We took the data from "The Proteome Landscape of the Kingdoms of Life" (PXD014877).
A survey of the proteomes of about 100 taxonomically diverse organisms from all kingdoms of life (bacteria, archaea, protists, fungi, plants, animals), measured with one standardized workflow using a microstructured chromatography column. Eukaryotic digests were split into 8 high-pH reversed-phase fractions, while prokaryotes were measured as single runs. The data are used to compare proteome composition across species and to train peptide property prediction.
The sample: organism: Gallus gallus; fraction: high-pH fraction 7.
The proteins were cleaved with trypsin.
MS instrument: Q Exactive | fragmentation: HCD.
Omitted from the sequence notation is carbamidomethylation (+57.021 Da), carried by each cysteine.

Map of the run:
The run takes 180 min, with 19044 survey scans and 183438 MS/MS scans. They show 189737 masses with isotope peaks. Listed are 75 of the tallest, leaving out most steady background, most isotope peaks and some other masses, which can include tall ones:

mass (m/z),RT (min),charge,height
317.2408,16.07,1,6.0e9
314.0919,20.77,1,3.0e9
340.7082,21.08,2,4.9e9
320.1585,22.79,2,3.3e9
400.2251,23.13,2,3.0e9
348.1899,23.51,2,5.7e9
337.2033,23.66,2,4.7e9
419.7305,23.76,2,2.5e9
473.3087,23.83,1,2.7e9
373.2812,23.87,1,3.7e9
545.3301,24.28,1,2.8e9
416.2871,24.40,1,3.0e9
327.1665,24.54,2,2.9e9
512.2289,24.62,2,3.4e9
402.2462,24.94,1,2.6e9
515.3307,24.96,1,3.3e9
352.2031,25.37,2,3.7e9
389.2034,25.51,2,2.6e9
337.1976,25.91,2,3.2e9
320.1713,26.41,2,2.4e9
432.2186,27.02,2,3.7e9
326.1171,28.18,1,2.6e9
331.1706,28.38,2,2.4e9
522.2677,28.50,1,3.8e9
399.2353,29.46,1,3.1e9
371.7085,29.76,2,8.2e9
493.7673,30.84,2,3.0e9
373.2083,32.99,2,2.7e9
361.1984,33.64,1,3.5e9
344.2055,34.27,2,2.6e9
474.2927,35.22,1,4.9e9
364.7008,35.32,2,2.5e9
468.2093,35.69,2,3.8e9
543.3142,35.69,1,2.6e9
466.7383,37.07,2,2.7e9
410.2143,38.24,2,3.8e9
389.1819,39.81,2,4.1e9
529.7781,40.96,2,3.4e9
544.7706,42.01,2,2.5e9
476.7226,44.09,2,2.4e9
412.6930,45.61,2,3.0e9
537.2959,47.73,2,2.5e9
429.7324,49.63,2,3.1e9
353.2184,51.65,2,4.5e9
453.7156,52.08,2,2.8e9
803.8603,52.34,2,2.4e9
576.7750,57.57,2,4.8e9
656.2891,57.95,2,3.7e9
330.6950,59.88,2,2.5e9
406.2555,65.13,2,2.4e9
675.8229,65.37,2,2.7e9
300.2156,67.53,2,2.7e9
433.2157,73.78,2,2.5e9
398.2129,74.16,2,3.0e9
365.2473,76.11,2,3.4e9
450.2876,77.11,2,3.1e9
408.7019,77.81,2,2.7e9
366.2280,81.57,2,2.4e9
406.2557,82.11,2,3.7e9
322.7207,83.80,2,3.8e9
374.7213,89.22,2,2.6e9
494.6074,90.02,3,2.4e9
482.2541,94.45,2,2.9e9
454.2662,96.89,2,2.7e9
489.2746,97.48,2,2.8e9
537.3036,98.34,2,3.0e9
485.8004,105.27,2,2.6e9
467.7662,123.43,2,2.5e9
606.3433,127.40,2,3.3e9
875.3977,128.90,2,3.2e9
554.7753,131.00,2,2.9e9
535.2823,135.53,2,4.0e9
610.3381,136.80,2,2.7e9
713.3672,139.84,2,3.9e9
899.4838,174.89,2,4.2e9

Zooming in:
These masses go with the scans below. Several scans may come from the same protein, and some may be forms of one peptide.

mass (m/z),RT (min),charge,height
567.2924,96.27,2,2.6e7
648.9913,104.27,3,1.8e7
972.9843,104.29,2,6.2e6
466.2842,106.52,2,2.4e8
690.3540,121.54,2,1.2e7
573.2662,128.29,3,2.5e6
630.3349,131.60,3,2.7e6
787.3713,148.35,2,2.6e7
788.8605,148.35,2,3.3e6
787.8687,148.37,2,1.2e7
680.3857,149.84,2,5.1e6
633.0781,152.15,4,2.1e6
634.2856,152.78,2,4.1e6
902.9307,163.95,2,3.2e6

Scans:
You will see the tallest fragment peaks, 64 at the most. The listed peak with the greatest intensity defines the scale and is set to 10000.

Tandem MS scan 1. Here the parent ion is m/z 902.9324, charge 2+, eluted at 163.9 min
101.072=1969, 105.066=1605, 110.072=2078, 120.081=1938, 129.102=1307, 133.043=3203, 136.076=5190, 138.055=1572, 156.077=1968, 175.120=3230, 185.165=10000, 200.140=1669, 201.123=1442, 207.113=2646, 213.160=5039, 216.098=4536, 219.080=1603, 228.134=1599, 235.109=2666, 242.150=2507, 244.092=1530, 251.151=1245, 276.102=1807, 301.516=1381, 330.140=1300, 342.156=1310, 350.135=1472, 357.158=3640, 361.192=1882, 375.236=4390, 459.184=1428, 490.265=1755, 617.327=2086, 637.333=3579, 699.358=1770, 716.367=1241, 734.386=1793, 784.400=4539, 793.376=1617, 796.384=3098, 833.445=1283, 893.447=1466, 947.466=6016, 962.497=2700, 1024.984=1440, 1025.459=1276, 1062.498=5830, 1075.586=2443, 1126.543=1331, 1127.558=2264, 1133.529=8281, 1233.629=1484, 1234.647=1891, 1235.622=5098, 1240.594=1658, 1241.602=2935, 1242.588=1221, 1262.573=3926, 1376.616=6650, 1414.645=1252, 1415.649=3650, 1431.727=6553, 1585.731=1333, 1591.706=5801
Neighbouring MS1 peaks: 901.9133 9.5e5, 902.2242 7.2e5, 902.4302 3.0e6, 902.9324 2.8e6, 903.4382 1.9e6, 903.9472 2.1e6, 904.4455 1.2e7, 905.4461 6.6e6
Assignment: VISQNEADYFFDSLR selected as M+1
Reliability: 0.99
Protein: Myosin VIIB (MYO7B, A0A8V0ZXA1)
Fragment matches: y1 = 175.120 | y3 = 375.236 | y4 = 490.265 | y5 = 637.333 | y6 = 784.400 | y7 = 947.466 | y8 = 1062.498 | y9 = 1133.529 | y10 = 1262.573 | y11 = 1376.616 | y13 = 1591.706 | b2 = 213.160 | a2 = 185.165 | int. IS = 201.123 | int. SQ = 216.098 | int. NE = 244.092 | int. SQN = 330.140 | int. ADY = 350.135 | int. SQNE = 459.184 | Imm-Q = 101.072 | Imm-F = 120.081 | Imm-Y = 136.076

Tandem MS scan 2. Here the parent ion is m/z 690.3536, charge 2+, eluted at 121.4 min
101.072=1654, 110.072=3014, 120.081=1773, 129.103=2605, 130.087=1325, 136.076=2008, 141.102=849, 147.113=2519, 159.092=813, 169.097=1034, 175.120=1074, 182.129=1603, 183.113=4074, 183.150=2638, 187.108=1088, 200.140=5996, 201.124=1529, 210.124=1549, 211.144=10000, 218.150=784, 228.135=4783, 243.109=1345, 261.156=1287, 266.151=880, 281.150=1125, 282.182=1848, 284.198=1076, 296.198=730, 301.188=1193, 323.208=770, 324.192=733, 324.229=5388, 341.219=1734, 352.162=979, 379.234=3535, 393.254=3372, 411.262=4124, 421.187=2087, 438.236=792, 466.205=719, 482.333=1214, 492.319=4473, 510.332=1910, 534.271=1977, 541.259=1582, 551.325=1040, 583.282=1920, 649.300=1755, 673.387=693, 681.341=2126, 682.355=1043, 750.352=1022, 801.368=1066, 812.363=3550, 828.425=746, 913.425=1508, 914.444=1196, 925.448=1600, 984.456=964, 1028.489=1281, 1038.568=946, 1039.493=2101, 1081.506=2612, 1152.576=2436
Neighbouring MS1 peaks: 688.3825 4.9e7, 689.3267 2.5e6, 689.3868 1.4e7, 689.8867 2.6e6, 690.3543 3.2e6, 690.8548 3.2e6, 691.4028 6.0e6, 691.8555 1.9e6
Assignment: QVLNIYDLCNK
Reliability: 0.99
Protein: Vacuolar protein sorting-associated protein 11 homolog (VPS11, A0A8V1AB61)
Fragment matches: y1 = 147.113 | y2 = 261.156 | y3 = 421.187 | y4 = 534.271 | y5 = 649.300 | y6 = 812.363 | y7 = 925.448 | y8 = 1039.493 | y9 = 1152.576 | b2 = 228.135 | b3 = 341.219 | y1-H2O = 129.103 | y1-NH3 = 130.087 | b2-H2O = 210.124 | b3-H2O = 323.208 | b3-NH3 = 324.192 | b4-NH3 = 438.236 | b5-NH3 = 551.325 | b7-H2O = 828.425 | a1 = 101.072 | a2 = 200.140 | Imm-Y = 136.076

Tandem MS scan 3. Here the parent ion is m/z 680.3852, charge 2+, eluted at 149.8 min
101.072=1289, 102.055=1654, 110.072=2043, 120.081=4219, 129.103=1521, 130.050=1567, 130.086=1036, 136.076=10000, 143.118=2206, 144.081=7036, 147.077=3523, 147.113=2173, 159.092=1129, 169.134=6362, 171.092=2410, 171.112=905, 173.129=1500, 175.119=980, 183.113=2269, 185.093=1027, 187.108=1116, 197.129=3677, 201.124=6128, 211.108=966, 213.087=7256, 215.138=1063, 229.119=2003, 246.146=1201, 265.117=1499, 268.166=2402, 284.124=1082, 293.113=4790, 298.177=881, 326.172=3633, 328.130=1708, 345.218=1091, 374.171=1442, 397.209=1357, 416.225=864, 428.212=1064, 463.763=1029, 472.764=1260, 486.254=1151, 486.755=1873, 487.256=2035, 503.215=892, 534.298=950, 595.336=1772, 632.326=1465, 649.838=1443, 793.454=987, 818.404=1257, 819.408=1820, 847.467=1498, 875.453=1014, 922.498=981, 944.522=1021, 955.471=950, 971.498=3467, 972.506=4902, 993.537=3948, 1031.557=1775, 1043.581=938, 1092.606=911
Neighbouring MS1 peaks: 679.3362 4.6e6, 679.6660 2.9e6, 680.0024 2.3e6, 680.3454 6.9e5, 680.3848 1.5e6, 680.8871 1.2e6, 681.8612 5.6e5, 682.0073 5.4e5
Assignment: GLPVAELPHSLVQ
Reliability: 0.99
Protein: Ectodysplasin A2 receptor (EDA2R, A0A8V0YRL1)
Fragment matches: y1 = 147.077 | y2 = 246.146 | y7 = 793.454 | y8 = 922.498 | y9 = 993.537 | y10 = 1092.606 | y11 2+ = 595.336 | b2 = 171.112 | b3 = 268.166 | y1-NH3 = 130.050 | y2-NH3 = 229.119 | a2 = 143.118 | Imm-Q = 101.072 | Imm-E = 102.055 | Imm-H = 110.072

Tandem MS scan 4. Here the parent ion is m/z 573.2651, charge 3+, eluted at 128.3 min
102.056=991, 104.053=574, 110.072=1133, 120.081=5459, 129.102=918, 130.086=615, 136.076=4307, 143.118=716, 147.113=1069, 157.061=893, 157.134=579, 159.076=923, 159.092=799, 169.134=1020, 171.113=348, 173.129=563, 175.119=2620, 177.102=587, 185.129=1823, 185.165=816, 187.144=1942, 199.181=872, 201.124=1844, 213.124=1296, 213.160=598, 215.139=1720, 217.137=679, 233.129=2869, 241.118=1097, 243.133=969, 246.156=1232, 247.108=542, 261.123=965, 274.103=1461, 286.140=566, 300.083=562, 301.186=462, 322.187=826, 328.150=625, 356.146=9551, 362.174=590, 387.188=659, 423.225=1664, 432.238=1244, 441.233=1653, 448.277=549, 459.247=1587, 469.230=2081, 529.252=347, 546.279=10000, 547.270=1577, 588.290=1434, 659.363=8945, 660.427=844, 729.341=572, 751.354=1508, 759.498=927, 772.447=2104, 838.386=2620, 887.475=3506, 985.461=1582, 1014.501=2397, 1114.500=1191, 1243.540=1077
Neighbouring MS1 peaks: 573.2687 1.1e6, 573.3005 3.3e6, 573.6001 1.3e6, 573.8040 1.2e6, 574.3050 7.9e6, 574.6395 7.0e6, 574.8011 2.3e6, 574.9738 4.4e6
Assignment: PYTLEEFSYEHFR
Reliability: 0.99
Protein: Myosin VIIB (MYO7B, A0A8V0ZXA1)
Fragment matches: y1 = 175.119 | y2 = 322.187 | y3 = 459.247 | y4 = 588.290 | y5 = 751.354 | y6 = 838.386 | y7 = 985.461 | y8 = 1114.500 | y9 = 1243.540 | y11 2+ = 729.341 | b2 = 261.123 | b3 = 362.174 | a2 = 233.129 | Imm-E = 102.056 | Imm-H = 110.072 | Imm-F = 120.081 | Imm-Y = 136.076

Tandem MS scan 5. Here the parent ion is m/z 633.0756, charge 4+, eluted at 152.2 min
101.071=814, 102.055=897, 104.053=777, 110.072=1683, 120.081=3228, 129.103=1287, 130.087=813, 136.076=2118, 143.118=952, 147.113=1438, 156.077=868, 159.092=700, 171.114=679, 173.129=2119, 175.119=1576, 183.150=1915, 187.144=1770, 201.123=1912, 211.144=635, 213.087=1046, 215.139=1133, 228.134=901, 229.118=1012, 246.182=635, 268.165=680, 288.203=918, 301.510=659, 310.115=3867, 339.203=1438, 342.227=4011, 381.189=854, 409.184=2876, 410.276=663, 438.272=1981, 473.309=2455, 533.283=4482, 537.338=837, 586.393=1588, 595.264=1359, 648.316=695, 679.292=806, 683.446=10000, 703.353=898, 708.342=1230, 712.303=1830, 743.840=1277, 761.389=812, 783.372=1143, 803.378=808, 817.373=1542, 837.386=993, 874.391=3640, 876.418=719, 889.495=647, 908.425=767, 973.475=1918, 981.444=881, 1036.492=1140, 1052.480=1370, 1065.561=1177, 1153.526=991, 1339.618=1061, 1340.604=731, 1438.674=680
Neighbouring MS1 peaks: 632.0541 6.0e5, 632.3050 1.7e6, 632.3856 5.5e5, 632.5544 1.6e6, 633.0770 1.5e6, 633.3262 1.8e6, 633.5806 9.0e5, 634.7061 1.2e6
Assignment: GDHVWLEAQPHSEFNVPIGAVVK
Reliability: 0.99
Protein: Myosin VIIB (MYO7B, A0A8V0ZXA1)
Fragment matches: y1 = 147.113 | y2 = 246.182 | y3 2+ = 173.129 | y5 = 473.309 | y6 = 586.393 | y7 = 683.446 | y7 2+ = 342.227 | b3 = 310.115 | b4 = 409.184 | b5 = 595.264 | b6 = 708.342 | b7 = 837.386 | b8 = 908.425 | b9 = 1036.492 | b13 2+ = 743.840 | b14 2+ = 817.373 | b15 2+ = 874.391 | y1-H2O = 129.103 | y1-NH3 = 130.087 | b12-H2O = 1339.618 | b12-NH3 = 1340.604 | a4 = 381.189 | int. IG-CO = 143.118 | int. IG = 171.114 | int. PI-CO = 183.150 | int. PI = 211.144 | int. GAV = 228.134 | int. PIG = 268.165 | int. PIGA = 339.203 | int. PIGAV = 438.272 | int. PIGAVV = 537.338 | int. PHSEFN = 712.303 | Imm-Q = 101.071 | Imm-E = 102.055 | Imm-H = 110.072 | Imm-F = 120.081 | Imm-W = 159.092

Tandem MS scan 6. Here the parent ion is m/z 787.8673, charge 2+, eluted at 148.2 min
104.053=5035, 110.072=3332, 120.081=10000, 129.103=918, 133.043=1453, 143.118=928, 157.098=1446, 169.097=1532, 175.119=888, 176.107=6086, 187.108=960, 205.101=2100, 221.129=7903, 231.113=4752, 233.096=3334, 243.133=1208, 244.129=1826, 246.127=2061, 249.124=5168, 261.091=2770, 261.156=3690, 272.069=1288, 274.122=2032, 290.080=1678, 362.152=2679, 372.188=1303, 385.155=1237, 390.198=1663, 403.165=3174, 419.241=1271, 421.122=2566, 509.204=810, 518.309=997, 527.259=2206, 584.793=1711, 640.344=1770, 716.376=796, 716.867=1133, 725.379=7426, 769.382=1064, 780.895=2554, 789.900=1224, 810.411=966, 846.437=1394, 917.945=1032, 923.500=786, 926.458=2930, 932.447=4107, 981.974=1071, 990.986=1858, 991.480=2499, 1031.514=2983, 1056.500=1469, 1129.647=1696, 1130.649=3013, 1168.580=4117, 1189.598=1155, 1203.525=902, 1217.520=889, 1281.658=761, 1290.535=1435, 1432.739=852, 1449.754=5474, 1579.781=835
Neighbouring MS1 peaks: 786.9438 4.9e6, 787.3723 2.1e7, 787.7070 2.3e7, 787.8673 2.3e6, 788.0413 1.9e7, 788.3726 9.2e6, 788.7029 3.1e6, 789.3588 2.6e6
Assignment: GLLSSDYQFSWDR selected as M+1
Reliability: 0.35
Protein: Probable arginine--tRNA ligase, mitochondrial (RARS2, A0A8V0XEC3), if the peptide is right
Fragment matches: y1 = 175.119 | y9 = 1203.525 | y10 = 1290.535 | a2 = 143.118 | Imm-F = 120.081

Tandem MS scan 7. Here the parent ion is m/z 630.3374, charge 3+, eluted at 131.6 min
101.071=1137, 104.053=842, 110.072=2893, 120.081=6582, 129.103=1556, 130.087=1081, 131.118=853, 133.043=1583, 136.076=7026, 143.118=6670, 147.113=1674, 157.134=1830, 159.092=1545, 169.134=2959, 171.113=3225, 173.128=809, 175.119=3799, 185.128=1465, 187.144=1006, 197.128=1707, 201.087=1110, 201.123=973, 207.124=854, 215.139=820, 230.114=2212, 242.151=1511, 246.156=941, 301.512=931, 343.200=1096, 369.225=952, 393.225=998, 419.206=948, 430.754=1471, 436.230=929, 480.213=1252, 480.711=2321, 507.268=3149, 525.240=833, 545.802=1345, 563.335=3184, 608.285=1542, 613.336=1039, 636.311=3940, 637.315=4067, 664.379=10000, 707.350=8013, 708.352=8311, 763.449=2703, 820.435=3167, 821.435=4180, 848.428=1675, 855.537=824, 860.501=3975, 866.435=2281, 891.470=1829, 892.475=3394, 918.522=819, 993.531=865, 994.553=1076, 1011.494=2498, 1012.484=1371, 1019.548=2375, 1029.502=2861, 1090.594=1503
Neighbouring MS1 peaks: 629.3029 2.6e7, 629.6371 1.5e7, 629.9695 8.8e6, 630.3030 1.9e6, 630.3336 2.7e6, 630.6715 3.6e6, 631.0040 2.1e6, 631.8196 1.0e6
Assignment: TQILHEGSYPVTGLAFR
Reliability: 0.99
Protein: Vacuolar protein sorting-associated protein 11 homolog (VPS11, A0A8V1AB61)
Fragment matches: y1 = 175.119 | y3 = 393.225 | y5 = 563.335 | y6 = 664.379 | y7 = 763.449 | y8 = 860.501 | y8 2+ = 430.754 | b2 = 230.114 | b3 = 343.200 | b8 = 866.435 | b9 = 1029.502 | y13-H2O 2+ = 708.352 | y15-H2O 2+ = 821.435 | b8-H2O = 848.428 | b9-H2O = 1011.494 | b9-NH3 = 1012.484 | int. GL-CO = 143.118 | int. LA-CO = 157.134 | int. PV-CO = 169.134 | int. GL = 171.113 | int. VT-CO = 173.128 | int. LA = 185.128 | int. PV = 197.128 | int. VT = 201.123 | int. QI = 242.151 | Imm-Q = 101.071 | Imm-H = 110.072 | Imm-F = 120.081 | Imm-Y = 136.076

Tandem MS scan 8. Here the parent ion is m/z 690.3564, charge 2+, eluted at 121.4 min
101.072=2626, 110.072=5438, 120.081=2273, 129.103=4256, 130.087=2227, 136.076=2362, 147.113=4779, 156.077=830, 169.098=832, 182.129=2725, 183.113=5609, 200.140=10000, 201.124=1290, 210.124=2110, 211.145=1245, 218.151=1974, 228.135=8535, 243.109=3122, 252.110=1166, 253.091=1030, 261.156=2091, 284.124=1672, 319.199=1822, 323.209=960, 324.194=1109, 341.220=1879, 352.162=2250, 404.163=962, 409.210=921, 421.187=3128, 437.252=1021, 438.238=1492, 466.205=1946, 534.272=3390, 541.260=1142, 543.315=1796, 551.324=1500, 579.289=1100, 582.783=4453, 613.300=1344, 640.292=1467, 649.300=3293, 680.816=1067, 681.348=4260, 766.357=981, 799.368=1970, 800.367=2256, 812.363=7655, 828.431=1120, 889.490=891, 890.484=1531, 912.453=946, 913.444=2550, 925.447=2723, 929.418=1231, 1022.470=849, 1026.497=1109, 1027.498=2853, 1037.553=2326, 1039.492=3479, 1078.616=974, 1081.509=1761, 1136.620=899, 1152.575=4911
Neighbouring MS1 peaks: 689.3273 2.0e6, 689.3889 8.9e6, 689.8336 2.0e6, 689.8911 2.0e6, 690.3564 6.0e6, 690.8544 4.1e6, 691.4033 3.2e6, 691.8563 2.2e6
Same precursor as scan 2 and at about the same time. Shared peaks include scan 2's y2, y3, y4, y5, y6, y7, y8 and y9.
Assignment: QVLNIYDLCNK
Reliability: 0.99
Protein: Vacuolar protein sorting-associated protein 11 homolog (VPS11, A0A8V1AB61)
Fragment matches: y1 = 147.113 | y2 = 261.156 | y3 = 421.187 | y4 = 534.272 | y5 = 649.300 | y6 = 812.363 | y7 = 925.447 | y8 = 1039.492 | y9 = 1152.575 | b2 = 228.135 | b3 = 341.220 | y1-H2O = 129.103 | y1-NH3 = 130.087 | y3-NH3 = 404.163 | y8-NH3 = 1022.470 | b2-H2O = 210.124 | b3-H2O = 323.209 | b3-NH3 = 324.194 | b4-H2O = 437.252 | b4-NH3 = 438.238 | b5-NH3 = 551.324 | b7-H2O = 828.431 | a1 = 101.072 | a2 = 200.140 | parent-H2O 2+ = 681.348 | Imm-Y = 136.076

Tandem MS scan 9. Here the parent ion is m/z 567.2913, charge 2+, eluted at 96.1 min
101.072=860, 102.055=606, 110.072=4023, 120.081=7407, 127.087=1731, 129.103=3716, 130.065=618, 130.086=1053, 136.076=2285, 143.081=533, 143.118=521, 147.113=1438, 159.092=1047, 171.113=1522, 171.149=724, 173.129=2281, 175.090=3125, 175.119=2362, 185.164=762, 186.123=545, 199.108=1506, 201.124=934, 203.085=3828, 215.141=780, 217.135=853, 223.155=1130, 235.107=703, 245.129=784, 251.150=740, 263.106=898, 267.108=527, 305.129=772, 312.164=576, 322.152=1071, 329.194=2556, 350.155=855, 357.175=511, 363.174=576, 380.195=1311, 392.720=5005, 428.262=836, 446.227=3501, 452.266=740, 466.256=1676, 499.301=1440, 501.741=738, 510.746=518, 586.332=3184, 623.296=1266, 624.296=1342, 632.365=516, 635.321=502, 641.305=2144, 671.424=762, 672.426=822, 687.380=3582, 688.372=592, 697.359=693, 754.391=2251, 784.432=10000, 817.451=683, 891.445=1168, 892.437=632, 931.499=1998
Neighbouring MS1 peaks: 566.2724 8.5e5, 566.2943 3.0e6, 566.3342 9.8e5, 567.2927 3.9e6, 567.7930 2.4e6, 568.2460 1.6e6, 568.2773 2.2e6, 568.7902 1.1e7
Assignment: AMFPTSAVPGR
Reliability: 0.99
Protein: Ectodysplasin A2 receptor (EDA2R, A0A8V0YRL1)
Fragment matches: y1 = 175.119 | y3 = 329.194 | y4 = 428.262 | y5 = 499.301 | y6 = 586.332 | y7 = 687.380 | y8 = 784.432 | y8 2+ = 392.720 | y9 = 931.499 | y9 2+ = 466.256 | b2 = 203.085 | b3 = 350.155 | y3-NH3 = 312.164 | a2 = 175.090 | int. AV-CO = 143.118 | int. AV = 171.113 | int. PT = 199.108 | int. FP-CO = 217.135 | int. FP = 245.129 | int. PTSA = 357.175 | Imm-F = 120.081

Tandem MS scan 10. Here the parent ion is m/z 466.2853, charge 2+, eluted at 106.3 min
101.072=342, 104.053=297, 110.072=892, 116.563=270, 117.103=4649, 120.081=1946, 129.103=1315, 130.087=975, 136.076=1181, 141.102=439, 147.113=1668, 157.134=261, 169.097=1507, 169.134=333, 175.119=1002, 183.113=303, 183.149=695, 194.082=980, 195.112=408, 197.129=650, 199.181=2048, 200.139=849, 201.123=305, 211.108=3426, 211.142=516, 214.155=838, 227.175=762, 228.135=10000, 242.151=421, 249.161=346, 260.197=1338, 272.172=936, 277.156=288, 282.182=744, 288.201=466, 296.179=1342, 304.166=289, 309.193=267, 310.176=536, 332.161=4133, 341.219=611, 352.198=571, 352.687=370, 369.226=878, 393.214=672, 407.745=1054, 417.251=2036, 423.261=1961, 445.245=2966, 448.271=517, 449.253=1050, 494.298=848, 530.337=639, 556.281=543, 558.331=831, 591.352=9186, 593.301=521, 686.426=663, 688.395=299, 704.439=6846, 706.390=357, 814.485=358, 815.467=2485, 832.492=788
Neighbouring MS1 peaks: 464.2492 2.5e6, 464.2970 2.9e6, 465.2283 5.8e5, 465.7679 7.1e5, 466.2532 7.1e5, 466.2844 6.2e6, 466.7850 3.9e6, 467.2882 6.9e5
Assignment: VQLPAYLK
Reliability: 0.99
Protein: CDGSH iron-sulfur domain-containing protein 2 (CISD2, Q8N5K1, Homo sapiens)
Fragment matches: y1 = 147.113 | y2 = 260.197 | y3 = 423.261 | y4 = 494.298 | y5 = 591.352 | y5 2+ = 296.179 | y6 = 704.439 | y7 = 832.492 | b2 = 228.135 | b3 = 341.219 | y1-H2O = 129.103 | y1-NH3 = 130.087 | y7-NH3 = 815.467 | b2-NH3 = 211.108 | a2 = 200.139 | int. PA-CO = 141.102 | int. PA = 169.097 | int. QL-CO = 214.155 | int. QL = 242.151 | int. YL-CO = 249.161 | int. YL = 277.156 | int. LPA = 282.182 | int. PAY = 332.161 | int. LPAY = 445.245 | Imm-Q = 101.072 | Imm-Y = 136.076

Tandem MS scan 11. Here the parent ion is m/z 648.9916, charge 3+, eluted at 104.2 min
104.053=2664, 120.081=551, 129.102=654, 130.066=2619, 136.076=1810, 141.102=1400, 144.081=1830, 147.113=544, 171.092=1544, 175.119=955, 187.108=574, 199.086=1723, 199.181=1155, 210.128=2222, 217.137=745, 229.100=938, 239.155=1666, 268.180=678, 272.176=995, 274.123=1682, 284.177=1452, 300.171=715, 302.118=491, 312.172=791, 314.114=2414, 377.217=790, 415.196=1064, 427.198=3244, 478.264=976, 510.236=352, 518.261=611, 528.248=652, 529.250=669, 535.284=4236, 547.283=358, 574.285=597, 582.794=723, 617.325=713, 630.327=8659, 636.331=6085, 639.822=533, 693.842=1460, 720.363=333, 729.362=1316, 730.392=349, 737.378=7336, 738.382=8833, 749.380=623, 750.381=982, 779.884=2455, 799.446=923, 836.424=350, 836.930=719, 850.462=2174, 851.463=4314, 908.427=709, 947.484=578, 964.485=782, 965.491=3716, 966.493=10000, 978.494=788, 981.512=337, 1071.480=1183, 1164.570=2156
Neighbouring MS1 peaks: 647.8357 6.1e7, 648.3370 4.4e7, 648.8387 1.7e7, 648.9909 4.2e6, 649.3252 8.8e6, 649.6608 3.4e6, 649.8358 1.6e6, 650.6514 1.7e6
Assignment: AAMLTAGSNFNHIVQNEK
Reliability: 0.90
Protein: Protein-S-isoprenylcysteine O-methyltransferase (ICMT, Q5ZMU7)
Fragment matches: y1 = 147.113 | y4 = 518.261 | y5 = 617.325 | y8 = 981.512 | y12 2+ = 693.842 | y13 2+ = 729.362 | y14 2+ = 779.884 | y15 2+ = 836.424 | b3 = 274.123 | y1-H2O = 129.102 | y2-NH3 2+ = 130.066 | y8-NH3 = 964.485 | y13-H2O 2+ = 720.363 | Imm-M = 104.053 | Imm-F = 120.081

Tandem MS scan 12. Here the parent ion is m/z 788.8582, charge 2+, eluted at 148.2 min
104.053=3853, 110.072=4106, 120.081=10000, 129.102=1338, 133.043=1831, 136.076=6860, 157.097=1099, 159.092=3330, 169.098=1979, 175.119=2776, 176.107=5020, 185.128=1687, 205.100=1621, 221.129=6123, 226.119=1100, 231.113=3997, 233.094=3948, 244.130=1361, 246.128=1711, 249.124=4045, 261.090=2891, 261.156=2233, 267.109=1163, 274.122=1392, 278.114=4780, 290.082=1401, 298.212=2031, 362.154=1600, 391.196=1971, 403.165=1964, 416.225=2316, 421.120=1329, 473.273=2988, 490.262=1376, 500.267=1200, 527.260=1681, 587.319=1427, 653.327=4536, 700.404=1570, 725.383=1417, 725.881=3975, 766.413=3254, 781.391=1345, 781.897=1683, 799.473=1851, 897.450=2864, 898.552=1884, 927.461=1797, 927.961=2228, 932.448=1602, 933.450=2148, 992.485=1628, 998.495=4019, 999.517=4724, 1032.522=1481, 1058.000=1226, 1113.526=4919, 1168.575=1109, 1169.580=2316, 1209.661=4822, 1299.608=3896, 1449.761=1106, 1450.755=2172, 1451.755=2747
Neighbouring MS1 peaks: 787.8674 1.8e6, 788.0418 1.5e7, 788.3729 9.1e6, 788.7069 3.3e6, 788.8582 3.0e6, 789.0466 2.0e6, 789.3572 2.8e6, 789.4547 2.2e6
Assignment: YNWDTMIYVTDR
Reliability: 0.99
Protein: Probable arginine--tRNA ligase, mitochondrial (RARS2, A0A8V0XEC3)
Fragment matches: y1 = 175.119 | y3 = 391.196 | y4 = 490.262 | y5 = 653.327 | y6 = 766.413 | y7 = 897.450 | y8 = 998.495 | y9 = 1113.526 | y10 = 1299.608 | b2 = 278.114 | b2-NH3 = 261.090 | int. WDT = 403.165 | Imm-M = 104.053 | Imm-Y = 136.076 | Imm-W = 159.092

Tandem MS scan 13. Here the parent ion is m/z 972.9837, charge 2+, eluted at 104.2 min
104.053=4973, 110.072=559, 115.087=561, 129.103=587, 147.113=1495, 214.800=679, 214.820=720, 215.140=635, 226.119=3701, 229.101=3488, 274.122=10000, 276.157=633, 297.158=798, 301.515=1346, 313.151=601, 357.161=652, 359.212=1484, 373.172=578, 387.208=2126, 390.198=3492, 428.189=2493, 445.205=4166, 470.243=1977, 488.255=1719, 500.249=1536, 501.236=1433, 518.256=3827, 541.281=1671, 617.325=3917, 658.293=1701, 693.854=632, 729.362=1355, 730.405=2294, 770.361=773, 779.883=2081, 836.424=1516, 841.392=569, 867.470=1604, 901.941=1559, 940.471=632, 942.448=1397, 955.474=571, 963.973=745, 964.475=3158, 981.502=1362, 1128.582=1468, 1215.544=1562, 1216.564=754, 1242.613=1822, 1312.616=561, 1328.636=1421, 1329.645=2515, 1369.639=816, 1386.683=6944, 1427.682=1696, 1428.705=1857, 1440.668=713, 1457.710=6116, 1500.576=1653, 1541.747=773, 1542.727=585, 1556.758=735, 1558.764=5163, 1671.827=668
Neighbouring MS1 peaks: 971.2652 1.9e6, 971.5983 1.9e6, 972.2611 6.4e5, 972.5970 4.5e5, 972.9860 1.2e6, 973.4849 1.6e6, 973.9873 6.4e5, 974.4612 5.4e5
The same neutral mass as scan 11, at another charge and at about the same time. Recurring here: that scan's y1, y4, y5, y8, y12 2+, y13 2+, y14 2+ and y15 2+.
Assignment: AAMLTAGSNFNHIVQNEK
Reliability: 0.99
Protein: Protein-S-isoprenylcysteine O-methyltransferase (ICMT, Q5ZMU7)
Fragment matches: y1 = 147.113 | y2 = 276.157 | y3 = 390.198 | y4 = 518.256 | y5 = 617.325 | y6 = 730.405 | y7 = 867.470 | y8 = 981.502 | y9 = 1128.582 | y10 = 1242.613 | y11 = 1329.645 | y12 = 1386.683 | y12 2+ = 693.854 | y13 = 1457.710 | y13 2+ = 729.362 | y14 = 1558.764 | y14 2+ = 779.883 | y15 = 1671.827 | y15 2+ = 836.424 | y16 2+ = 901.941 | b3 = 274.122 | b4 = 387.208 | b5 = 488.255 | b10 = 964.475 | b12 = 1215.544 | b13 = 1328.636 | b14 = 1427.682 | y1-H2O = 129.103 | y3-NH3 = 373.172 | y4-H2O = 500.249 | y4-NH3 = 501.236 | y11-NH3 = 1312.616 | y12-NH3 = 1369.639 | y13-NH3 = 1440.668 | y14-NH3 = 1541.747 | b5-H2O = 470.243 | b6-H2O = 541.281 | a2 = 115.087 | a4 = 359.212 | parent-H2O 2+ = 963.973 | int. LT = 215.140 | Imm-M = 104.053 | Imm-H = 110.072

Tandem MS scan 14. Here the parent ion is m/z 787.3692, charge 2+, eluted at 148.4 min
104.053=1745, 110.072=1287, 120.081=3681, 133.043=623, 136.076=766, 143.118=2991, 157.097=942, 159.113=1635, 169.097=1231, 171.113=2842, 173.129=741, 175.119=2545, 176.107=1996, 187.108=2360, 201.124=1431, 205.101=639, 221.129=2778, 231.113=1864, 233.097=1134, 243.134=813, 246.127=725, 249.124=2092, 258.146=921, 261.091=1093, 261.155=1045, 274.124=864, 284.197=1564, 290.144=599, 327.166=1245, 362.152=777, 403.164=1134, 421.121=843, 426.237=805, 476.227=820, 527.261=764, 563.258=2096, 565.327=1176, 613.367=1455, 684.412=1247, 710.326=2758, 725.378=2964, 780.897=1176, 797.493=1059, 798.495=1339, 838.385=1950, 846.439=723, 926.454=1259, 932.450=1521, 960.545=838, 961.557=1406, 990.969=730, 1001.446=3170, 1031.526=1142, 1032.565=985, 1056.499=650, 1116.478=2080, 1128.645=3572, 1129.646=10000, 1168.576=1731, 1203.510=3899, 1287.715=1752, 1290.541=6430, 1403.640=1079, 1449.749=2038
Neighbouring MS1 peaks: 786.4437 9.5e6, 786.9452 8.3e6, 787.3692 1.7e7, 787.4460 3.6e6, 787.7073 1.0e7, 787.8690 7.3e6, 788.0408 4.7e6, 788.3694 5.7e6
Assignment: GLLSSDYQFSWDR
Reliability: 0.99
Protein: Probable arginine--tRNA ligase, mitochondrial (RARS2, A0A8V0XEC3)
Fragment matches: y1 = 175.119 | y2 = 290.144 | y3 = 476.227 | y4 = 563.258 | y5 = 710.326 | y6 = 838.385 | y7 = 1001.446 | y8 = 1116.478 | y9 = 1203.510 | y10 = 1290.541 | b2 = 171.113 | b3 = 284.197 | a2 = 143.118 | Imm-F = 120.081 | Imm-Y = 136.076
Probable second peptide in the scan: FTMECLEPAIHVYELHENK, 3+, precursor 787.37. Ions: b2 = 249.124 | y2 = 261.155 | y4 = 527.261 | y7 = 932.450 | y9 = 1168.576 | y12 = 1449.749

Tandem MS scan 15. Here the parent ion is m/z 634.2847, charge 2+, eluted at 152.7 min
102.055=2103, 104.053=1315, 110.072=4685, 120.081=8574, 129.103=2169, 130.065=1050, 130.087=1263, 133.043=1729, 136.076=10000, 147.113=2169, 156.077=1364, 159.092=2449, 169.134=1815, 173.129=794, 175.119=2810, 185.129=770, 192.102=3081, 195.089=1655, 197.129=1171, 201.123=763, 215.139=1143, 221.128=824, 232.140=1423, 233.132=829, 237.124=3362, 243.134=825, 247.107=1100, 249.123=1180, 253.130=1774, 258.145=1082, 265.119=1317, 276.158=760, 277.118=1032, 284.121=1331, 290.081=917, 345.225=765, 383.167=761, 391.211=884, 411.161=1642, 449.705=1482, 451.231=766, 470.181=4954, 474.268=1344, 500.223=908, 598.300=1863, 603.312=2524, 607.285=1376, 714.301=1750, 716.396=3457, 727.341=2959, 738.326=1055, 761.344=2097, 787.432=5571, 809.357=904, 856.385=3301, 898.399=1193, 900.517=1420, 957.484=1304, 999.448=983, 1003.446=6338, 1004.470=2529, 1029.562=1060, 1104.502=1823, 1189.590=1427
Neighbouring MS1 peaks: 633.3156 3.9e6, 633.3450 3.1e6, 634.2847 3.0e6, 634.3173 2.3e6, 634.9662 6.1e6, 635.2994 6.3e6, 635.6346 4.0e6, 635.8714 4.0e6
Assignment: YTFEEFFER
Reliability: 0.99
Protein: Myosin VIIB (MYO7B, A0A8V0ZXA1)
Fragment matches: y1 = 175.119 | y3 = 451.231 | y4 = 598.300 | y5 = 727.341 | y6 = 856.385 | y7 = 1003.446 | y8 = 1104.502 | b2 = 265.119 | b2-H2O = 247.107 | a2 = 237.124 | Imm-E = 102.055 | Imm-F = 120.081 | Imm-Y = 136.076
Probable second peptide in the scan: TDGHPVMAAGSPVGHIALWDLEEK, 4+, precursor 633.32. Ions: y1 = 147.113 | y2 = 276.158 | b4 = 411.161 | b6 = 607.285 | b7 = 738.326 | b8 = 809.357

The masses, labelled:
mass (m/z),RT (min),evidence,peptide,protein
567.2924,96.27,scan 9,AMFPTSAVPGR,EDA2R
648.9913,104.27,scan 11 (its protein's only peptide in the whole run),AAMLTAGSNFNHIVQNEK,ICMT (rests on one peptide)
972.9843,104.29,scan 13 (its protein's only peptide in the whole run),AAMLTAGSNFNHIVQNEK,ICMT (rests on one peptide)
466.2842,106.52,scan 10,VQLPAYLK,CISD2
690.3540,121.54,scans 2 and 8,QVLNIYDLCNK,VPS11
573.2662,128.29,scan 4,PYTLEEFSYEHFR,MYO7B
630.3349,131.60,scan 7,TQILHEGSYPVTGLAFR,VPS11
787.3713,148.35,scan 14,GLLSSDYQFSWDR,RARS2
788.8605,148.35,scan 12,YNWDTMIYVTDR,RARS2
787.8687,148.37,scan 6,GLLSSDYQFSWDR selected as M+1 (only a guess),"RARS2, if the peptide is right"
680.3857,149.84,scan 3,GLPVAELPHSLVQ,EDA2R
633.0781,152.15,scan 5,GDHVWLEAQPHSEFNVPIGAVVK,MYO7B
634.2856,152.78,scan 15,YTFEEFFER,MYO7B
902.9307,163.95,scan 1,VISQNEADYFFDSLR selected as M+1,MYO7B

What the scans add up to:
- Scans 1, 4, 5 and 15: 4 peptides of Myosin VIIB (MYO7B, A0A8V0ZXA1). These scans cover residues 7-29, 711-719, 1657-1669 and 1899-1913 of its 2159 residues.
- Scans 2, 7 and 8: 2 peptides of Vacuolar protein sorting-associated protein 11 homolog (VPS11, A0A8V1AB61). These scans cover residues 183-199 and 313-323 of its 904 residues.
- Scans 3 and 9: 2 peptides of Ectodysplasin A2 receptor (EDA2R, A0A8V0YRL1). These scans cover residues 265-275 and 487-499 of its 584 residues.
- Scans 12 and 14: 2 peptides of Probable arginine--tRNA ligase, mitochondrial (RARS2, A0A8V0XEC3). These scans cover residues 338-349 and 440-452 of its 579 residues. Scan 6 may belong here too.